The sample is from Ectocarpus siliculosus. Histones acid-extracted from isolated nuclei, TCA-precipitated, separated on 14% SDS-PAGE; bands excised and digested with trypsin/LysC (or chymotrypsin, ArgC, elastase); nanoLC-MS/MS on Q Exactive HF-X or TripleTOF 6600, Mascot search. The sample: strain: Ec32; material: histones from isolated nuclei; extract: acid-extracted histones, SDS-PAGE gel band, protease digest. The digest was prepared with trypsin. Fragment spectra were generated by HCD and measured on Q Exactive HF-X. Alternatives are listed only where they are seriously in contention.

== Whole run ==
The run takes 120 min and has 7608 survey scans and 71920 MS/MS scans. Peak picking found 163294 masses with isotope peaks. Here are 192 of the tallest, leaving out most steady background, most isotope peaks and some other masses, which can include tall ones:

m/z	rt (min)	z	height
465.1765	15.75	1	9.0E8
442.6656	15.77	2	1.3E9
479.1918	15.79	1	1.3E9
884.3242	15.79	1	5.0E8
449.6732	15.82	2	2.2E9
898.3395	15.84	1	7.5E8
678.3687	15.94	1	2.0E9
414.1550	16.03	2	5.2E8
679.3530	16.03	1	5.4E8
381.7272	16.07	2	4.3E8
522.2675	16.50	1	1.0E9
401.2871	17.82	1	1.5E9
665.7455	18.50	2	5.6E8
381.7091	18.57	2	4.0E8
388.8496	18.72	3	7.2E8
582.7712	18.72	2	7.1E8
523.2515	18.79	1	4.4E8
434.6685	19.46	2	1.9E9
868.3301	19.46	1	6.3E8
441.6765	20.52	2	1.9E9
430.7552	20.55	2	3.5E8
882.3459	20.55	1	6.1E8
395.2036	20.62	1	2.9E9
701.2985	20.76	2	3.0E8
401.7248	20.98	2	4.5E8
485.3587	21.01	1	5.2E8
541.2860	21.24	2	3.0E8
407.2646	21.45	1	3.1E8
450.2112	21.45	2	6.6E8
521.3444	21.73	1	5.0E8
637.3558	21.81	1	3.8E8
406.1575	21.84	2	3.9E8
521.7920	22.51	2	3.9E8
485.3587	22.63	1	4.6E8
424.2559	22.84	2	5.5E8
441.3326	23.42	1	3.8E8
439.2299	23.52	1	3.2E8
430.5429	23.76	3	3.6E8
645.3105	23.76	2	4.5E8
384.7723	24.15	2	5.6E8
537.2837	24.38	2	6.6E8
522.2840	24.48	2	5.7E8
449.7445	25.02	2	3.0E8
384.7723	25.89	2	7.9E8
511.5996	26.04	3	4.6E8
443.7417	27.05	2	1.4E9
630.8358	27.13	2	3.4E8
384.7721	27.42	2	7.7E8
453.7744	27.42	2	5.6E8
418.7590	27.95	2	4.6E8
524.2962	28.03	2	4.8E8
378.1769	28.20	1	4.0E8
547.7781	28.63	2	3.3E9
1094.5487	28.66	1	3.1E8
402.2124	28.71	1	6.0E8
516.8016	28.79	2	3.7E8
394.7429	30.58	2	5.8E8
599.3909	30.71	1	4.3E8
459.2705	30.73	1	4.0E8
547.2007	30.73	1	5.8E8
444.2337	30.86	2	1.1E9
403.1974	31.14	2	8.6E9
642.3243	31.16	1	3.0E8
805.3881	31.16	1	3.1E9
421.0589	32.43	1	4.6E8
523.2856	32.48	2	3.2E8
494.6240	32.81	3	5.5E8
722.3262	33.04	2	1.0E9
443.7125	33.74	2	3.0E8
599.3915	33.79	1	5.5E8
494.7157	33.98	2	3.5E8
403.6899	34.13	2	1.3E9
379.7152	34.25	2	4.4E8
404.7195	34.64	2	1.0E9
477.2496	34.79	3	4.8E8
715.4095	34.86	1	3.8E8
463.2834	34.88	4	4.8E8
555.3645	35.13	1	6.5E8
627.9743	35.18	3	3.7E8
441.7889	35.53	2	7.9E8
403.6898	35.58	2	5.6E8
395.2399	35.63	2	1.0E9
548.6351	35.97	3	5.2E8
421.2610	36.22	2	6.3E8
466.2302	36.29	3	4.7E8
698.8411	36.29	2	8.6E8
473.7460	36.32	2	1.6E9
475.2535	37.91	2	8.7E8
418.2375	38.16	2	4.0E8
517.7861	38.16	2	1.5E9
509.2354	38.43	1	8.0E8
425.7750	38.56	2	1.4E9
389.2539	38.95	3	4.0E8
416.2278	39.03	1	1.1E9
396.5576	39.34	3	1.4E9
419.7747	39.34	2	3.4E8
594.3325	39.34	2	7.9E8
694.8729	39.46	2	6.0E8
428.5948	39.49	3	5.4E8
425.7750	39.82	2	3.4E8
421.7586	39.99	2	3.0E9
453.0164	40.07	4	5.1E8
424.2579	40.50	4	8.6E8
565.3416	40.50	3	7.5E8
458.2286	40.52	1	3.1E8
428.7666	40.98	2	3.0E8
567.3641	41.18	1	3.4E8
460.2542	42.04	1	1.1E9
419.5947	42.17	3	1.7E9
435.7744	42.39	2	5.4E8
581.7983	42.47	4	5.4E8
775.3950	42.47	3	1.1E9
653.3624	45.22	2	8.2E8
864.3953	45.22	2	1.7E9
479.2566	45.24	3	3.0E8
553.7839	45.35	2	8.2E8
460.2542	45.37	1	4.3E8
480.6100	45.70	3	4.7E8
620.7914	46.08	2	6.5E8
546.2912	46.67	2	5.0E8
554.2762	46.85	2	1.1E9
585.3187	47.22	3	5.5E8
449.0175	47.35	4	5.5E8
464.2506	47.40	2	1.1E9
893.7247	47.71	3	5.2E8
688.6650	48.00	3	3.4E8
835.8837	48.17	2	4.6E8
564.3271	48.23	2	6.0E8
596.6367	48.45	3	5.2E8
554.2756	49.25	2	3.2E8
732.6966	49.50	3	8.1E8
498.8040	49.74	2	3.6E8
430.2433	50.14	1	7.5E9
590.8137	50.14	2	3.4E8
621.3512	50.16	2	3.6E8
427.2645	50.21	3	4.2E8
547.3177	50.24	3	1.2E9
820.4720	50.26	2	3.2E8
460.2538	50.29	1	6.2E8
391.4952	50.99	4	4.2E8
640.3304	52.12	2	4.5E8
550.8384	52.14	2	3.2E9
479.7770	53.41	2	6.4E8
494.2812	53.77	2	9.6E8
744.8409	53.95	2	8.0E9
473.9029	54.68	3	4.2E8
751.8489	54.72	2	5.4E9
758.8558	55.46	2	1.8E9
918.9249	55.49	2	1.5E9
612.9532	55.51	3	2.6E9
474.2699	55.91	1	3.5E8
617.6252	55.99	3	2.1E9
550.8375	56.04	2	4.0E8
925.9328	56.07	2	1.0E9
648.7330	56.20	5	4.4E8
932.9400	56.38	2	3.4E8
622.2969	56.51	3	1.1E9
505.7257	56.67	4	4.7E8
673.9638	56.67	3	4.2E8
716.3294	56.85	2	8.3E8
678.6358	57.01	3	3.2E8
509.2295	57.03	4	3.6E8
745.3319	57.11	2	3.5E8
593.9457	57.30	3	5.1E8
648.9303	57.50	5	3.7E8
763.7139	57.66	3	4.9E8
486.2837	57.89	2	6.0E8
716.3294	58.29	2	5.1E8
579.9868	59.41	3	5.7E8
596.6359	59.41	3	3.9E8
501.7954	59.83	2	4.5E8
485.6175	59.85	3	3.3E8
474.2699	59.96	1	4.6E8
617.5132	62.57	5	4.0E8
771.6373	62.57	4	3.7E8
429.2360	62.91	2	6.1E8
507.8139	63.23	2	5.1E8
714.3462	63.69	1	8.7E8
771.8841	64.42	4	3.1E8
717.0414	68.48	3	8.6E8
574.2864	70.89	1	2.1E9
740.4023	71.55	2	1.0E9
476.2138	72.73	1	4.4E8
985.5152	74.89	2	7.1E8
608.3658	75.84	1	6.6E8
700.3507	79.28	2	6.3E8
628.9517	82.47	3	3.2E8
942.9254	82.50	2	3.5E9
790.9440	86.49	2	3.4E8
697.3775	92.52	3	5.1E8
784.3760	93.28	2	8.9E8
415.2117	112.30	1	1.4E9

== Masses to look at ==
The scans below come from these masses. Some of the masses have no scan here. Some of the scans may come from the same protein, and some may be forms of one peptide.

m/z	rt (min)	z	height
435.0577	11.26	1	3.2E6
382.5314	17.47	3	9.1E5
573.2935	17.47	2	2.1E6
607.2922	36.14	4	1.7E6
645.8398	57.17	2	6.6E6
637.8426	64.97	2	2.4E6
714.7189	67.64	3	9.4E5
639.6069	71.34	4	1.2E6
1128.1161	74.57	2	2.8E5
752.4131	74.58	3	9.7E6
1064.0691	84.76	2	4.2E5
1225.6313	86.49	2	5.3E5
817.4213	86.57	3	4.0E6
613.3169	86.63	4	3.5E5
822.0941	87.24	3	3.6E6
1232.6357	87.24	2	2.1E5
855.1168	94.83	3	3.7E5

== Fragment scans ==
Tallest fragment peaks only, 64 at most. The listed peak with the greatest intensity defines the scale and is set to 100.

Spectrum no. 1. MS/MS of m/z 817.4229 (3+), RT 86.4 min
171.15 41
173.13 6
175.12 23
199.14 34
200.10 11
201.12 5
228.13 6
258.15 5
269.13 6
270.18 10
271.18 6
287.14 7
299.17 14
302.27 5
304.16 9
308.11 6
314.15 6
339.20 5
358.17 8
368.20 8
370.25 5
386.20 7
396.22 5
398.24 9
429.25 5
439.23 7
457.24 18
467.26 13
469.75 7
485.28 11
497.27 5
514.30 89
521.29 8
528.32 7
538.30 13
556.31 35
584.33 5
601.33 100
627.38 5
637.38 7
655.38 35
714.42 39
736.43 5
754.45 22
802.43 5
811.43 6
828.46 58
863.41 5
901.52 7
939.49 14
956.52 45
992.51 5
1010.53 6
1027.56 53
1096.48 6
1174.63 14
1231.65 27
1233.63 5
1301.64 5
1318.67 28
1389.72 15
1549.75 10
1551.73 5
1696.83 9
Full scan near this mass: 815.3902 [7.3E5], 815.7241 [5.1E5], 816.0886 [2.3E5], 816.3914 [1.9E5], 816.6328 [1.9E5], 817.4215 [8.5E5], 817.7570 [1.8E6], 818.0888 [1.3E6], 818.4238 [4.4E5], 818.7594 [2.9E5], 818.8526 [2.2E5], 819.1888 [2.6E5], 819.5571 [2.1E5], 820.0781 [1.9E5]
Explained peaks: 175.12: y1+ | 304.16: y2+ | 514.30: y4+ | 601.33: y5+ | 714.42: y6+ | 828.46: y7+ | 956.52: y8+ | 1027.56: y9+ | 1174.63: y10+ | 1231.65: y11+ | 1318.67: y12+ | 1389.72: y13+ | 1549.75: y14+ | 1696.83: y15+ | 199.14: b2+ | 270.18: b3+ | 398.24: b5+ | 485.28: b6+ | 556.31: b7+ | 655.38: b8+ | 754.45: b9+ | 901.52: b10+ | 287.14: y2-NH3+ | 497.27: y4-NH3+ | 939.49: y8-NH3+ | 469.75: y8-H2O++ | 1010.53: y9-NH3+ | 467.26: b6-H2O+ | 538.30: b7-H2O+ | 637.38: b8-H2O+ | 736.43: b9-H2O+ | 171.15: a2+ | 370.25: a5+ | 528.32: a7+ | 811.43: parent-H2O+++ | 173.13: int(LS-CO) | 200.10: int(AQ) | 201.12: int(LS) | 228.13: int(NL) | 258.15: int(SAV) | 299.17: int(VAGA) | 308.11: int(FC(cam)) | 314.15: int(AQN)
Putative peptide: VVAGASAVVFC(cam)ASGFAQNLSPIER
Chance of being right: 99%
Source protein: NAD(P)-binding domain-containing protein (Esi_0120_0054, D7FIH3)

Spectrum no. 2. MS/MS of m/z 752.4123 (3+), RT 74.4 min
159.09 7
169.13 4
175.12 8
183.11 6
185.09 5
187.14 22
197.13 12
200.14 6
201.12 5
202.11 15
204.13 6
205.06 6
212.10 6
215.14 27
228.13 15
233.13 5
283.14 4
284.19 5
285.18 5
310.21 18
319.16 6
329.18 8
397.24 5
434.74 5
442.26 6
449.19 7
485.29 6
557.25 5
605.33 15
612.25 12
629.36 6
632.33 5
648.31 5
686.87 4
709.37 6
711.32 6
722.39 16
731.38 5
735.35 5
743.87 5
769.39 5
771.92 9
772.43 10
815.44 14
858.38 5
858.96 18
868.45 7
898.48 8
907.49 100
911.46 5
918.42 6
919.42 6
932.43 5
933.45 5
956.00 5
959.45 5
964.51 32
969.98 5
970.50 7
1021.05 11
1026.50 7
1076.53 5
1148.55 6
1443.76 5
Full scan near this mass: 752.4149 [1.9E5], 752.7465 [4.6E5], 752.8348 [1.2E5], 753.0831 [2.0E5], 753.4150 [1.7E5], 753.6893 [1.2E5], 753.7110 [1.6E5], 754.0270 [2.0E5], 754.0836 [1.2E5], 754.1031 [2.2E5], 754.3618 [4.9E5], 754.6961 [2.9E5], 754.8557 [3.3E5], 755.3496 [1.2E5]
Explained peaks: 629.36: y12++ | 686.87: y13++ | 1443.76: y14+ | 722.39: y14++ | 771.92: y15++ | 815.44: y16++ | 858.96: y17++ | 907.49: y18++ | 964.51: y19++ | 1021.05: y20++ | 215.14: b2+ | 442.26: b4+ | 898.48: y18-H2O++ | 956.00: y19-NH3++ | 197.13: b2-H2O+ | 310.21: b3-H2O+ | 868.45: b17-NH3++ | 187.14: a2+ | 185.09: int(PS) | 200.14: int(IN-CO) | 212.10: int(NP) | 228.13: int(IN) | 329.18: int(TIN) | 557.25: int(PSSVAD)
Putative peptide: LTINPSSVADVEGVRDVATALK
Chance of being right: 90%
Source protein: NAD(P)-binding domain-containing protein (Esi_0120_0054, D7FIH3)

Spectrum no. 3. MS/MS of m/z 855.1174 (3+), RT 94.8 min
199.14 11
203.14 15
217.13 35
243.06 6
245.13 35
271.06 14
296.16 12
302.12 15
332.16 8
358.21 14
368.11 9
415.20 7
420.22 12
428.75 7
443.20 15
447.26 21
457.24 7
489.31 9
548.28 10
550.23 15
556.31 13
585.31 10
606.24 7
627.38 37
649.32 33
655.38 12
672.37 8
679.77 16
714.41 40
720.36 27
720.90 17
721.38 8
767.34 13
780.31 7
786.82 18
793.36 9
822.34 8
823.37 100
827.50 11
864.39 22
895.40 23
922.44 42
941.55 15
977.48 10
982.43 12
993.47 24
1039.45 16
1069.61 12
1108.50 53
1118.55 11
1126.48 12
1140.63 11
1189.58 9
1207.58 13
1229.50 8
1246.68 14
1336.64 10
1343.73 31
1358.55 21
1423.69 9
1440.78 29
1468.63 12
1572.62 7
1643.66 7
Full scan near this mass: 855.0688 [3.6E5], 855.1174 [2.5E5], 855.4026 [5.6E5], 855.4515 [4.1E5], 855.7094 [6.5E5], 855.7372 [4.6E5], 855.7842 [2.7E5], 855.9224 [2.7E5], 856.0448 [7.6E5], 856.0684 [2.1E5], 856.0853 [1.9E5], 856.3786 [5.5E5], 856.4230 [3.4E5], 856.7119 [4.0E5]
Compared with scan 1, the neutral mass is about 113.08 Da heavier. Recurring here: that scan's b2+, b7+ and b8+. Moved by the same mass: that scan's y4+ to 627.38 (y5+ here), y5+ to 714.41 (y6+ here), y6+ to 827.50 (y7+ here), y7+ to 941.55 (y8+ here), y8+ to 1069.61 (y9+ here).
Explained peaks: 627.38: y5+ | 714.41: y6+ | 827.50: y7+ | 941.55: y8+ | 1069.61: y9+ | 1140.63: y10+ | 199.14: b2+ | 556.31: b7+ | 655.38: b8+ | 1423.69: b15+
Putative peptide: VVAGASAVVFC(cam)ASGFAQNLSPIERL
Chance of being right: 90%
Source protein: NAD(P)-binding domain-containing protein (Esi_0120_0054, D7FIH3)

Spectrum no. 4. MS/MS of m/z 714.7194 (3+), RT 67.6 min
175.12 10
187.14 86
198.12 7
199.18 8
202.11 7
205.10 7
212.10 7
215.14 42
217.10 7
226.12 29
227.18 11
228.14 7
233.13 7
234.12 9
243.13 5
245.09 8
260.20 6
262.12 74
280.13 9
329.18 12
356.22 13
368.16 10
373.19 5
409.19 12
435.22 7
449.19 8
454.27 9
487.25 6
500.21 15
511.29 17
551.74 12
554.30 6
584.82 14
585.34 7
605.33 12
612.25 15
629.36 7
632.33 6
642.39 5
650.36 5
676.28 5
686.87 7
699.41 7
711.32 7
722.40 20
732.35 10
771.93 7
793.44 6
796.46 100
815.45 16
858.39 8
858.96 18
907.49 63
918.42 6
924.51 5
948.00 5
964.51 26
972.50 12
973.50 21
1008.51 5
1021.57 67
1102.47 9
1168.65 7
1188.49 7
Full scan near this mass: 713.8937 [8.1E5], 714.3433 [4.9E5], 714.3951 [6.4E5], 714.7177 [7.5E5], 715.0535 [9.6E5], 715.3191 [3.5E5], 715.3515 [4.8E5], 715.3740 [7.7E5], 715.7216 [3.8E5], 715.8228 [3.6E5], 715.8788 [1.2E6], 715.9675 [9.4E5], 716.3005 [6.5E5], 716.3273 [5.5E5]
Against scan 2, this peptide measures about 113.08 Da lighter. The peaks in common include scan 2's y12++, y13++, y14++, y15++, y16++, y17++, y18++ and y19++. Shifted by that mass: that scan's b4+ to 329.18 (b3+ here).
Explained peaks: 260.20: y2+ | 629.36: y12++ | 686.87: y13++ | 722.40: y14++ | 771.93: y15++ | 815.45: y16++ | 858.96: y17++ | 907.49: y18++ | 605.33: y18+++ | 964.51: y19++ | 215.14: b2+ | 329.18: b3+ | 699.41: y7-H2O+ | 187.14: a2+
Putative peptide: TINPSSVADVEGVRDVATALK
Chance of being right: 90%
Source protein: NAD(P)-binding domain-containing protein (Esi_0120_0054, D7FIH3)

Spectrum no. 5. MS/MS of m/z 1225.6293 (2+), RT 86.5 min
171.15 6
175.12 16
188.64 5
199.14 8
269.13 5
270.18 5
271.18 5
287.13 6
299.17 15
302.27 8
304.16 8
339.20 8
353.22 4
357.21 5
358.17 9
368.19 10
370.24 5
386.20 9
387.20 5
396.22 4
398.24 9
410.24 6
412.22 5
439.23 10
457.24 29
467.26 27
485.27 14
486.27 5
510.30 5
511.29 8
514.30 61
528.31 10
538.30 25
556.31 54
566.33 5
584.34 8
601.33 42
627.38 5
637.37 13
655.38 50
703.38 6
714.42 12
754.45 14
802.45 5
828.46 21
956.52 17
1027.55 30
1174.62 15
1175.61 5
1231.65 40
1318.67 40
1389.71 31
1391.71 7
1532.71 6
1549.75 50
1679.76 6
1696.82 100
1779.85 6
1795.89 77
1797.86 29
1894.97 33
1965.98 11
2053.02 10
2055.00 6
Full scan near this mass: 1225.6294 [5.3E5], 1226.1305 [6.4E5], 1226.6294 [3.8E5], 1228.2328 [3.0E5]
The same neutral mass as scan 1, at another charge and at about the same time. Recurring here: that scan's y8+, y9+, y10+, y11+, y12+, y13+, y14+ and y15+.
Explained peaks: 175.12: y1+ | 304.16: y2+ | 514.30: y4+ | 601.33: y5+ | 714.42: y6+ | 828.46: y7+ | 956.52: y8+ | 1027.55: y9+ | 1174.62: y10+ | 1231.65: y11+ | 1318.67: y12+ | 1389.71: y13+ | 1549.75: y14+ | 1696.82: y15+ | 1795.89: y16+ | 1894.97: y17+ | 1965.98: y18+ | 2053.02: y19+ | 199.14: b2+ | 270.18: b3+ | 398.24: b5+ | 485.27: b6+ | 556.31: b7+ | 655.38: b8+ | 754.45: b9+ | 287.13: y2-NH3+ | 1532.71: y14-NH3+ | 467.26: b6-H2O+ | 538.30: b7-H2O+ | 637.37: b8-H2O+ | 171.15: a2+ | 370.24: a5+ | 528.31: a7+ | 627.38: a8+ | 299.17: int(VAGA) | 357.21: int(SAVV) | 412.22: int(NLSP)
Putative peptide: VVAGASAVVFC(cam)ASGFAQNLSPIER
Chance of being right: 99%
Source protein: NAD(P)-binding domain-containing protein (Esi_0120_0054, D7FIH3)

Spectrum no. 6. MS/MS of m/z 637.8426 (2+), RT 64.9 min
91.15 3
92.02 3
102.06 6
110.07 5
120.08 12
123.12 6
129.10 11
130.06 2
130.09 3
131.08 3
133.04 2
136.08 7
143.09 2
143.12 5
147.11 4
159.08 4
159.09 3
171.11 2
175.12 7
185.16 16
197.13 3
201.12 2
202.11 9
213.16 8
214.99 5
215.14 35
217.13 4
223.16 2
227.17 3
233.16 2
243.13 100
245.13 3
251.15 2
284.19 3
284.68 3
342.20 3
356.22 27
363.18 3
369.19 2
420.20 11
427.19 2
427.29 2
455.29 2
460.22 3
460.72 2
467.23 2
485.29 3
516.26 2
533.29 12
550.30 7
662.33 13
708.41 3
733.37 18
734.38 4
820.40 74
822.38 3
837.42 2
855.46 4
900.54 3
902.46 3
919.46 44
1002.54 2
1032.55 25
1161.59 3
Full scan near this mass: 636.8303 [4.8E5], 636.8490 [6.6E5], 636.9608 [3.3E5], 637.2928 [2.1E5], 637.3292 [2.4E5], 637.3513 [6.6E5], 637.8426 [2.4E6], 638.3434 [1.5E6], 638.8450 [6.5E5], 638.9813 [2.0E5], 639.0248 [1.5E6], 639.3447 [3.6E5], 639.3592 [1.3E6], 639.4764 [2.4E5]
Explained peaks: 175.12: y1+ | 363.18: y3+ | 420.20: y4+ | 533.29: y5+ | 662.33: y6+ | 733.37: y7+ | 820.40: y8+ | 919.46: y9+ | 1032.55: y10+ | 1161.59: y11+ | 243.13: b2+ | 356.22: b3+ | 455.29: b4+ | 516.26: y5-NH3+ | 215.14: a2+ | 427.29: a4+ | 131.08: int(SA-CO) | 143.12: int(LG-CO) | 159.08: int(SA) | 171.11: int(LG) | 185.16: int(IV-CO) | 213.16: int(IV) | 342.20: int(EIV) | 102.06: immonium E
Putative peptide: LEIVSAELGGMR
Chance of being right: 99%
Source protein: NAD(P)-binding domain-containing protein (Esi_0120_0054, D7FIH3)

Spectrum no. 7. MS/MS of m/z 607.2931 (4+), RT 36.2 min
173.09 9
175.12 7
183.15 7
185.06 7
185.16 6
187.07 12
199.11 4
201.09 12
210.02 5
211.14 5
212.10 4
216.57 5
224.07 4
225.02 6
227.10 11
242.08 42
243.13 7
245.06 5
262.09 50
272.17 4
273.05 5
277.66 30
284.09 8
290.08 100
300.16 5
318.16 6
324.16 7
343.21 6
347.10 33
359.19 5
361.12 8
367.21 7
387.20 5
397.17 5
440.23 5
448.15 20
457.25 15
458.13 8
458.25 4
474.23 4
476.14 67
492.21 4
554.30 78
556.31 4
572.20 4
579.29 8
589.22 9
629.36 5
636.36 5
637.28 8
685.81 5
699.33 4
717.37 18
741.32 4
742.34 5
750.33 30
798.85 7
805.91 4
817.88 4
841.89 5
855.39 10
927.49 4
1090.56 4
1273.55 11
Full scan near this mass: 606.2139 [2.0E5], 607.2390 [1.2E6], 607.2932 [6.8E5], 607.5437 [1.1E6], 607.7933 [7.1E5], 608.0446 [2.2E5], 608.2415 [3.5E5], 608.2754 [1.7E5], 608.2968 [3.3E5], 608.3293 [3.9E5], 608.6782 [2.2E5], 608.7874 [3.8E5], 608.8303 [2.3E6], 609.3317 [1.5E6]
Explained peaks: 175.12: y1+ | 272.17: y2+ | 343.21: y3+ | 457.25: y4+ | 554.30: y5+ | 277.66: y5++ | 717.37: y6+ | 359.19: y6++ | 927.49: y8+ | 201.09: b2+ | 1273.55: b12+ | 637.28: b12++ | 685.81: b13++ | 750.33: b14++ | 798.85: b15++ | 855.39: b16++ | 741.32: b14-H2O++ | 173.09: a2+ | 324.16: int(PEP)
Putative peptide: AEEGGKAKEDEEPEPLYPNAPR
Chance of being right: 99%
Source protein: NAD(P)-binding domain-containing protein (Esi_0120_0054, D7FIH3)

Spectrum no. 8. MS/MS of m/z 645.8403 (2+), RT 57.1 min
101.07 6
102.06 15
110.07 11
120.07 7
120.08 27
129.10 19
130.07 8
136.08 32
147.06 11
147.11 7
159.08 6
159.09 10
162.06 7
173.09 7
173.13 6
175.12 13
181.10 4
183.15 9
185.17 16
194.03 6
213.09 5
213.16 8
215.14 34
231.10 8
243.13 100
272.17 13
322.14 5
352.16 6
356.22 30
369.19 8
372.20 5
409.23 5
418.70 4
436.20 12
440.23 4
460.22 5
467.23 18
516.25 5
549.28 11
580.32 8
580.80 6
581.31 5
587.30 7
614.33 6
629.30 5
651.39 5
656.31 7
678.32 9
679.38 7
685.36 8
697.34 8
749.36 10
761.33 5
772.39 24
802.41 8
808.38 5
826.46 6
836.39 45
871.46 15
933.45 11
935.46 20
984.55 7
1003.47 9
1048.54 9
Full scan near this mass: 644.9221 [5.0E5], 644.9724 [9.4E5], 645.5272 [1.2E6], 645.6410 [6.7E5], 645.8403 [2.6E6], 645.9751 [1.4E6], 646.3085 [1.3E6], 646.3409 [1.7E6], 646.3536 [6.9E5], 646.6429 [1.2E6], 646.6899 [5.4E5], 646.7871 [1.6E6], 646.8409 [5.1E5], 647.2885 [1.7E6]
Compared with scan 6, this peptide measures about 16.00 Da heavier. The peaks in common include scan 6's b2+, b3+ and y1+. Shifted by that mass: scan 6's y4+ to 436.20, y5+ to 549.28, y6+ to 678.32, y7+ to 749.36, y8+ to 836.39.
Explained peaks: 175.12: y1+ | 436.20: y4+ | 549.28: y5+ | 678.32: y6+ | 749.36: y7+ | 836.39: y8+ | 418.70: y8++ | 935.46: y9+ | 1048.54: y10+ | 243.13: b2+ | 356.22: b3+ | 372.20: y4-CH4SO+ | 614.33: y6-CH4SO+ | 685.36: y7-CH4SO+ | 772.39: y8-CH4SO+ | 871.46: y9-CH4SO+ | 984.55: y10-CH4SO+ | 215.14: a2+ | 102.06: immonium E
Putative peptide: LEIVSAELGGM(ox)R
Chance of being right: 99%
Source protein: NAD(P)-binding domain-containing protein (Esi_0120_0054, D7FIH3)

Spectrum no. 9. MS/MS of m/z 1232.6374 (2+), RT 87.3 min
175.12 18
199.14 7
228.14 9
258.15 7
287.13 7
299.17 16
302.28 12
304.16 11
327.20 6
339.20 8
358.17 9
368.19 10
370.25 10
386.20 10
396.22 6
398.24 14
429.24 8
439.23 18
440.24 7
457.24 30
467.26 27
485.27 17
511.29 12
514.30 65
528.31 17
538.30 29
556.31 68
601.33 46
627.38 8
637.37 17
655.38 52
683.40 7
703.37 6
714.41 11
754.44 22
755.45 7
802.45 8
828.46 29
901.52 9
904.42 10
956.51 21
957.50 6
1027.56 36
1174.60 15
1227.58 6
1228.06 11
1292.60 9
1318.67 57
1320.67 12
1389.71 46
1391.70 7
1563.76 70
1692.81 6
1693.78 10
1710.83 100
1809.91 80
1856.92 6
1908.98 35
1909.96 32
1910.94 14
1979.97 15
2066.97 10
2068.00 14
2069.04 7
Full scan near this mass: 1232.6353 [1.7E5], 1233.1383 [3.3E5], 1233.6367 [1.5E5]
Against scan 1, this peptide measures about 14.01 Da heavier. The peaks in common include scan 1's b2+, b5+, b6+, b7+, b8+, b9+ and b10+. Moved by the same mass: that scan's y4+ to 528.31, y14+ to 1563.76, y15+ to 1710.83.
Explained peaks: 528.31: y4+ | 1563.76: y14+ | 1710.83: y15+ | 1809.91: y16+ | 1908.98: y17+ | 199.14: b2+ | 327.20: b4+ | 398.24: b5+ | 485.27: b6+ | 556.31: b7+ | 655.38: b8+ | 754.44: b9+ | 901.52: b10+ | 511.29: y4-NH3+ | 1692.81: y15-H2O+ | 1693.78: y15-NH3+ | 1174.60: y23-NH3++ | 467.26: b6-H2O+ | 538.30: b7-H2O+ | 637.37: b8-H2O+ | 370.25: a5+ | 627.38: a8+ | 228.14: int(NL) | 258.15: int(SAV) | 287.13: int(AGAS) | 299.17: int(VAGA)
Putative peptide: VVAGASAVVFC(cam)ASGFAQNLSPIER(me)
Chance of being right: 50%
Alternatives: VVAGASAVVFC(cam)ASGFAQNLSPIE(me)R (confidence 40%)
The site of the modification is ambiguous.
Source protein: NAD(P)-binding domain-containing protein (Esi_0120_0054, D7FIH3)

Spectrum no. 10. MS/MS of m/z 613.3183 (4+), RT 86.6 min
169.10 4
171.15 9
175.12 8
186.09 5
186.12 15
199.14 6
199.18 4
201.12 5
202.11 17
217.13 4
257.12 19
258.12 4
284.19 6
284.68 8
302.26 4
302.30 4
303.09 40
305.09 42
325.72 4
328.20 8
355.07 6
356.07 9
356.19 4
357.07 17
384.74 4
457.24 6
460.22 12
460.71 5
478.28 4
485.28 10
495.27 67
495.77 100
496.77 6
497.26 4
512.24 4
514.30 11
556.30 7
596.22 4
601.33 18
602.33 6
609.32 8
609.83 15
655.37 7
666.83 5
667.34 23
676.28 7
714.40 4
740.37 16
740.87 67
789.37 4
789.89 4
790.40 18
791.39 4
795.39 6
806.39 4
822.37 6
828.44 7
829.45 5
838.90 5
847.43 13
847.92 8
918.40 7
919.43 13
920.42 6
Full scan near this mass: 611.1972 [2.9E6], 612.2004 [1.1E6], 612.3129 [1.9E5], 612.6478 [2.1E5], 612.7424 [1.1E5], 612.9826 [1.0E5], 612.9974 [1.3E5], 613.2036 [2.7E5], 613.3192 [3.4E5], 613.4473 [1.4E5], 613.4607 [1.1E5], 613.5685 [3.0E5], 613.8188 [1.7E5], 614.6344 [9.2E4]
The same neutral mass as scan 5, in a different charge state and at about the same time. Recurring here: scan 5's b2+, b7+, b8+, y1+, y4+ and y5+.
Explained peaks: 175.12: y1+ | 514.30: y4+ | 601.33: y5+ | 199.14: b2+ | 556.30: b7+ | 655.37: b8+ | 171.15: a2+
Putative peptide: VVAGASAVVFC(cam)ASGFAQNLSPIER
Chance of being right: 90%
Source protein: NAD(P)-binding domain-containing protein (Esi_0120_0054, D7FIH3)

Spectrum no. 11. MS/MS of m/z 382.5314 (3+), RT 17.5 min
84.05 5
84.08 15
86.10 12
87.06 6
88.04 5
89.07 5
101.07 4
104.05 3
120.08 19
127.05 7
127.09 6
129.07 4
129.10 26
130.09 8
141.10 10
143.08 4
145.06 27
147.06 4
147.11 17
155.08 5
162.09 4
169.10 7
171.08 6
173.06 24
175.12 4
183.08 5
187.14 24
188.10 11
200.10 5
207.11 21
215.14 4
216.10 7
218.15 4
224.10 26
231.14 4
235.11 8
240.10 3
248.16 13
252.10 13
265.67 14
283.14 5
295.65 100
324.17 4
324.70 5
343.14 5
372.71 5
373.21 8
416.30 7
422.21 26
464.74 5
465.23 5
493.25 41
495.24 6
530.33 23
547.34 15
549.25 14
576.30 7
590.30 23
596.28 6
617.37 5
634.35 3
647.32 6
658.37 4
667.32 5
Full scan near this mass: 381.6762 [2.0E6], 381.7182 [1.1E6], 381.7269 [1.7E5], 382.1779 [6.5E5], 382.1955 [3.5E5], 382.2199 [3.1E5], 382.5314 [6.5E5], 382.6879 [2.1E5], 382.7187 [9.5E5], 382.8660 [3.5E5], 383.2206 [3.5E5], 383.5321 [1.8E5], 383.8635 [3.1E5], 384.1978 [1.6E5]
Explained peaks: 147.11: y1+ | 218.15: y2+ | 231.14: y4++ | 576.30: y5+ | 200.10: b2+ | 129.10: y1-H2O+ | 130.09: y1-NH3+ | 464.74: y8-H2O++ | 465.23: y8-NH3++ | 183.08: b2-NH3+ | 84.05: immonium E-H2O | 84.08: immonium K-NH3 | 86.10: immonium L/I | 88.04: immonium D | 101.07: immonium Q
Putative peptide: AQQEIDDKAK
Chance of being right: 90%
Source protein: NAD(P)-binding domain-containing protein (Esi_0120_0054, D7FIH3)

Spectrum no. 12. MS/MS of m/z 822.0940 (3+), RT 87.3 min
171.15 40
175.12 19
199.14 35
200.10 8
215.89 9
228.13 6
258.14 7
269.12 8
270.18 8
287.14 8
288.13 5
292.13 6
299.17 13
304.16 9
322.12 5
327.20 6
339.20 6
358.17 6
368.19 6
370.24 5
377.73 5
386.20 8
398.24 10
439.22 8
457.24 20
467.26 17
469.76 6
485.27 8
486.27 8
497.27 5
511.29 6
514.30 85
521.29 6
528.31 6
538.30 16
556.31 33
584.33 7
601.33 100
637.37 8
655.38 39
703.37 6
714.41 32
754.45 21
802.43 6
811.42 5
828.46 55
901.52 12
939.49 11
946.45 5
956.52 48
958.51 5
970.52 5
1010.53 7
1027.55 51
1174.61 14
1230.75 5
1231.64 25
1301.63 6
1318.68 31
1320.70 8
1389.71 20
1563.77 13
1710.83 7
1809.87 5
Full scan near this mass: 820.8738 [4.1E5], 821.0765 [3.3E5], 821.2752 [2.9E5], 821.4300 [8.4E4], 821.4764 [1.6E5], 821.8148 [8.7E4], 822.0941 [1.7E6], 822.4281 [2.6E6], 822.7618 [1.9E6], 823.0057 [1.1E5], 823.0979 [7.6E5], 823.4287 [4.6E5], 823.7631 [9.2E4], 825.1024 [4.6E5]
Compared with scan 1, the neutral mass is about 14.01 Da heavier. Recurring here: that scan's b2+, b3+, b5+, b6+, b7+, b8+, b9+ and b10+. Moved by the same mass: that scan's y4+ to 528.31, y8+ to 970.52, y14+ to 1563.77, y15+ to 1710.83.
Explained peaks: 528.31: y4+ | 970.52: y8+ | 521.29: y9++ | 1563.77: y14+ | 1710.83: y15+ | 199.14: b2+ | 270.18: b3+ | 327.20: b4+ | 398.24: b5+ | 485.27: b6+ | 556.31: b7+ | 655.38: b8+ | 754.45: b9+ | 901.52: b10+ | 511.29: y4-NH3+ | 299.17: y5-H2O++ | 467.26: b6-H2O+ | 538.30: b7-H2O+ | 637.37: b8-H2O+ | 171.15: a2+ | 370.24: a5+ | 200.10: int(AGA) | 228.13: int(VAG) | 258.14: int(SAV) | 287.14: int(AGAS) | 292.13: int(SGF)
Putative peptide: VVAGASAVVFC(cam)ASGFAQNLSPIER(me)
Chance of being right: 65%
Alternatives: VVAGASAVVFC(cam)ASGFAQNLSPIE(me)R (confidence 35%)
The site of the modification is ambiguous.
Source protein: NAD(P)-binding domain-containing protein (Esi_0120_0054, D7FIH3)

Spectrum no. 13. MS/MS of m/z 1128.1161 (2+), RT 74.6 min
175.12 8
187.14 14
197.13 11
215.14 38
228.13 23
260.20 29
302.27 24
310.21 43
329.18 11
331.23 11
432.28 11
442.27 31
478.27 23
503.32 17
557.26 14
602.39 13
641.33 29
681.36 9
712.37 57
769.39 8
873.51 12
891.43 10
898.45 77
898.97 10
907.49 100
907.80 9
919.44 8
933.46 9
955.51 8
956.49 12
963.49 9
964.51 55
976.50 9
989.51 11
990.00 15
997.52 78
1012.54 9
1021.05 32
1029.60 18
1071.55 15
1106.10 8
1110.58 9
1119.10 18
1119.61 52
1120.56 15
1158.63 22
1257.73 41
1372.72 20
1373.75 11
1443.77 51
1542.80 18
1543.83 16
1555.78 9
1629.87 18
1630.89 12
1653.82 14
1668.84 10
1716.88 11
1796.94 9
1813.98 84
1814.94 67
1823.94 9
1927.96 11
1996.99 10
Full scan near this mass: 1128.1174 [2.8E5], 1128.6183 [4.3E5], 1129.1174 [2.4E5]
The same neutral mass as scan 2, at another charge and at about the same time. Shared peaks include scan 2's b2+, b4+, y14+, y18++, y19++ and y20++.
Explained peaks: 260.20: y2+ | 331.23: y3+ | 432.28: y4+ | 503.32: y5+ | 602.39: y6+ | 873.51: y8+ | 1029.60: y10+ | 1158.63: y11+ | 1257.73: y12+ | 1372.72: y13+ | 1443.77: y14+ | 1629.87: y16+ | 1716.88: y17+ | 1813.98: y18+ | 907.49: y18++ | 964.51: y19++ | 1021.05: y20++ | 1071.55: y21++ | 215.14: b2+ | 442.27: b4+ | 1653.82: b16+ | 1823.94: b18+ | 1796.94: y18-NH3+ | 898.97: y18-NH3++ | 955.51: y19-H2O++ | 1012.54: y20-NH3++ | 197.13: b2-H2O+ | 310.21: b3-H2O+ | 989.51: b20-H2O++ | 990.00: b20-NH3++ | 187.14: a2+ | 1119.10: parent-H2O++ | 1119.61: parent-NH3++ | 228.13: int(IN) | 329.18: int(TIN) | 557.26: int(PSSVAD)
Putative peptide: LTINPSSVADVEGVRDVATALK
Chance of being right: 99%
Source protein: NAD(P)-binding domain-containing protein (Esi_0120_0054, D7FIH3)

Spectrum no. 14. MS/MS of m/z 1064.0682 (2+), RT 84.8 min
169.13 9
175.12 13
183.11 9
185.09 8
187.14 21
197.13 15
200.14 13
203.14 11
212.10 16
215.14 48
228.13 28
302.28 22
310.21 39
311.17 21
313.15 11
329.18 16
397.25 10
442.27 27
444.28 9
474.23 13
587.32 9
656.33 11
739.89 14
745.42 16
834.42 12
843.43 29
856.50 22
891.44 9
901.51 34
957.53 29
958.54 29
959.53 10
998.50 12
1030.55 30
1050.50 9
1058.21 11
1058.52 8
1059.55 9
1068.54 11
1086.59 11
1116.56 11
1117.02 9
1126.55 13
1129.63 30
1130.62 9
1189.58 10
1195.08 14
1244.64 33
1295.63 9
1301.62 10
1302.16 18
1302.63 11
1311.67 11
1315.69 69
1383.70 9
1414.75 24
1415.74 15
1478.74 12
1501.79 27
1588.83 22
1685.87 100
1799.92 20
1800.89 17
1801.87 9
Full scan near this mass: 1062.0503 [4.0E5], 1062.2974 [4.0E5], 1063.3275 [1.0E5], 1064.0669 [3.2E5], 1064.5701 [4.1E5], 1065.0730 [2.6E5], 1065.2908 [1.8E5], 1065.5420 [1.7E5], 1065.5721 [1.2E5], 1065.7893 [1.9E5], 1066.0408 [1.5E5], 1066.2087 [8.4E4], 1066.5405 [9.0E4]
Compared with scan 2, the neutral mass is about 128.09 Da lighter. The peaks in common include scan 2's b2+ and b4+. Shifted by that mass, divided by the ion's charge: scan 2's y14+ to 1315.69 (y13+ here), y18++ to 843.43 (y17++ here).
Explained peaks: 203.14: y2+ | 745.42: y7+ | 901.51: y9+ | 1030.55: y10+ | 1129.63: y11+ | 1244.64: y12+ | 1315.69: y13+ | 1414.75: y14+ | 1501.79: y15+ | 1588.83: y16+ | 1685.87: y17+ | 843.43: y17++ | 1799.92: y18+ | 215.14: b2+ | 442.27: b4+ | 998.50: b10+ | 834.42: y17-H2O++ | 891.44: y18-H2O++ | 197.13: b2-H2O+ | 310.21: b3-H2O+ | 187.14: a2+ | 185.09: int(PS) | 200.14: int(IN-CO) | 212.10: int(NP) | 228.13: int(IN) | 311.17: int(TIN-H2O) | 329.18: int(TIN)
Putative peptide: LTINPSSVADVEGVRDVATAL
Chance of being right: 99%
Source protein: NAD(P)-binding domain-containing protein (Esi_0120_0054, D7FIH3)

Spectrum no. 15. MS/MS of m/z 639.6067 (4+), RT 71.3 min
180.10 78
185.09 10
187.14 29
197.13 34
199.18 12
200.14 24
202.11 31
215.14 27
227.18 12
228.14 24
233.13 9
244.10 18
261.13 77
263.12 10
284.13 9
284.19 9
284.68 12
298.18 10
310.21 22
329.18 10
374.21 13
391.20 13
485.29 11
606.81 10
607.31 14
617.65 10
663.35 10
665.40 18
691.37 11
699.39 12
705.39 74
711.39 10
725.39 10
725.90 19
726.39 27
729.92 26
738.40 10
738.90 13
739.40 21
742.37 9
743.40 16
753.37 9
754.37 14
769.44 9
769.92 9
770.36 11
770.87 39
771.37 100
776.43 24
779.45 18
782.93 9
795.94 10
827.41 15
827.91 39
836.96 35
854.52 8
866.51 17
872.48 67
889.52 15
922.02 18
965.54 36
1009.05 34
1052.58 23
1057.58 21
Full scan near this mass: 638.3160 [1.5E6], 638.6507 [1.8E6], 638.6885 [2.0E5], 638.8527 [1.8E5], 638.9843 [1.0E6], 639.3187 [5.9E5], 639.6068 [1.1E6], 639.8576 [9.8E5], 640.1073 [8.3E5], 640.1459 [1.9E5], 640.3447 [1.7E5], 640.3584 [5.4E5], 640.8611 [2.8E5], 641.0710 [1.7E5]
Compared with scan 2, this peptide measures about 300.18 Da heavier. Recurring here: that scan's b2+. Shifted by that mass, divided by the ion's charge: scan 2's y12++ to 779.45 (y15++ here), y13++ to 836.96 (y16++ here), y14++ to 872.48 (y17++ here), y15++ to 922.02 (y18++ here), y16++ to 965.54 (y19++ here).
Explained peaks: 665.40: y13++ | 729.92: y14++ | 779.45: y15++ | 836.96: y16++ | 872.48: y17++ | 922.02: y18++ | 965.54: y19++ | 1009.05: y20++ | 1057.58: y21++ | 705.39: y21+++ | 743.40: y22+++ | 215.14: b2+ | 197.13: b2-H2O+ | 310.21: b3-H2O+ | 187.14: a2+ | 329.18: int(TIN)
Putative peptide: LTINPSSVADVEGVRDVATALKATK
Chance of being right: 99%
Source protein: NAD(P)-binding domain-containing protein (Esi_0120_0054, D7FIH3)
Probably co-isolated: NLYIISVC(cam)GIK, charge 2, m/z 640.36; its peaks: 228.14: b2+ | 391.20: b3+ | 663.35: y6+ | 889.52: y8+ | 1052.58: y9+

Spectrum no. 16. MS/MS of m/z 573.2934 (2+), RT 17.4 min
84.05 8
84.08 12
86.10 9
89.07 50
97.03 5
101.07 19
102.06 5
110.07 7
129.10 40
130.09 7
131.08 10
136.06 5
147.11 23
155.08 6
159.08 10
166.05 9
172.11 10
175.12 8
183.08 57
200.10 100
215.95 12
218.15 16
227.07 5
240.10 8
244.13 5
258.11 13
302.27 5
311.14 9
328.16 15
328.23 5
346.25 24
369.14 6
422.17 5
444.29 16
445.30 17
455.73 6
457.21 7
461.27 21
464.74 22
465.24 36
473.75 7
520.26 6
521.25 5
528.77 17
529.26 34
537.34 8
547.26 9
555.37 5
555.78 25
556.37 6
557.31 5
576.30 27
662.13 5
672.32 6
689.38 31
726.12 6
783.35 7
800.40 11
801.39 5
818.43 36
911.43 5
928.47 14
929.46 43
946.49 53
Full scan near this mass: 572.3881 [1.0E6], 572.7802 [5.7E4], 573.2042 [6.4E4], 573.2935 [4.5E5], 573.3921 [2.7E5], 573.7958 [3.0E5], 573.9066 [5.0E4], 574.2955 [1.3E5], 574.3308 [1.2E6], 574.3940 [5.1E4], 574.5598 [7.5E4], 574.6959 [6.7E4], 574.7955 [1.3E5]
The same neutral mass as scan 11, at another charge and at about the same time. Recurring here: that scan's b2+, y1+, y2+ and y5+.
Explained peaks: 147.11: y1+ | 218.15: y2+ | 346.25: y3+ | 461.27: y4+ | 576.30: y5+ | 689.38: y6+ | 818.43: y7+ | 946.49: y8+ | 473.75: y8++ | 200.10: b2+ | 328.16: b3+ | 457.21: b4+ | 129.10: y1-H2O+ | 130.09: y1-NH3+ | 328.23: y3-H2O+ | 928.47: y8-H2O+ | 929.46: y8-NH3+ | 464.74: y8-H2O++ | 465.24: y8-NH3++ | 528.77: y9-H2O++ | 529.26: y9-NH3++ | 183.08: b2-NH3+ | 311.14: b3-NH3+ | 172.11: a2+ | 240.10: int(QE-H2O) | 244.13: int(DK) | 258.11: int(QE) | 84.05: immonium E-H2O | 84.08: immonium K-NH3 | 86.10: immonium L/I | 101.07: immonium Q | 102.06: immonium E
Putative peptide: AQQEIDDKAK
Chance of being right: 99%
Source protein: NAD(P)-binding domain-containing protein (Esi_0120_0054, D7FIH3)

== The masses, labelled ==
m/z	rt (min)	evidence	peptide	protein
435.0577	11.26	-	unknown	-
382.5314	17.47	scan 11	AQQEIDDKAK	NAD(P)-binding domain-containing protein (D7FIH3)
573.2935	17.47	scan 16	AQQEIDDKAK	NAD(P)-binding domain-containing protein (D7FIH3)
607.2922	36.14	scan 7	AEEGGKAKEDEEPEPLYPNAPR	NAD(P)-binding domain-containing protein (D7FIH3)
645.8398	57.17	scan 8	LEIVSAELGGM(ox)R	NAD(P)-binding domain-containing protein (D7FIH3)
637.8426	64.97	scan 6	LEIVSAELGGMR	NAD(P)-binding domain-containing protein (D7FIH3)
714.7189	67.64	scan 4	TINPSSVADVEGVRDVATALK	NAD(P)-binding domain-containing protein (D7FIH3)
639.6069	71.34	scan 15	LTINPSSVADVEGVRDVATALKATK	NAD(P)-binding domain-containing protein (D7FIH3)
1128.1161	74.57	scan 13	LTINPSSVADVEGVRDVATALK	NAD(P)-binding domain-containing protein (D7FIH3)
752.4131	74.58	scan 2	LTINPSSVADVEGVRDVATALK	NAD(P)-binding domain-containing protein (D7FIH3)
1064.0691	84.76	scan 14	LTINPSSVADVEGVRDVATAL	NAD(P)-binding domain-containing protein (D7FIH3)
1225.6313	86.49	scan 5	VVAGASAVVFC(cam)ASGFAQNLSPIER	NAD(P)-binding domain-containing protein (D7FIH3)
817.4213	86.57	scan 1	VVAGASAVVFC(cam)ASGFAQNLSPIER	NAD(P)-binding domain-containing protein (D7FIH3)
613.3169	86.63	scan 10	VVAGASAVVFC(cam)ASGFAQNLSPIER	NAD(P)-binding domain-containing protein (D7FIH3)
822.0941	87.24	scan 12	VVAGASAVVFC(cam)ASGFAQNLSPIER(me) (site uncertain)	NAD(P)-binding domain-containing protein (D7FIH3)
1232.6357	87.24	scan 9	VVAGASAVVFC(cam)ASGFAQNLSPIER(me) (site uncertain)	NAD(P)-binding domain-containing protein (D7FIH3)
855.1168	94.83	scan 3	VVAGASAVVFC(cam)ASGFAQNLSPIERL	NAD(P)-binding domain-containing protein (D7FIH3)

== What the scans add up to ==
- Scans 1, 2, 3, 4, 5, 6, 7, 8, 9, 10, 11, 12, 13, 14, 15 and 16: 9 peptides of NAD(P)-binding domain-containing protein (Esi_0120_0054, D7FIH3). These scans cover residues 635-646, 651-675, 681-705, 714-723 and 726-747 of its 928 residues.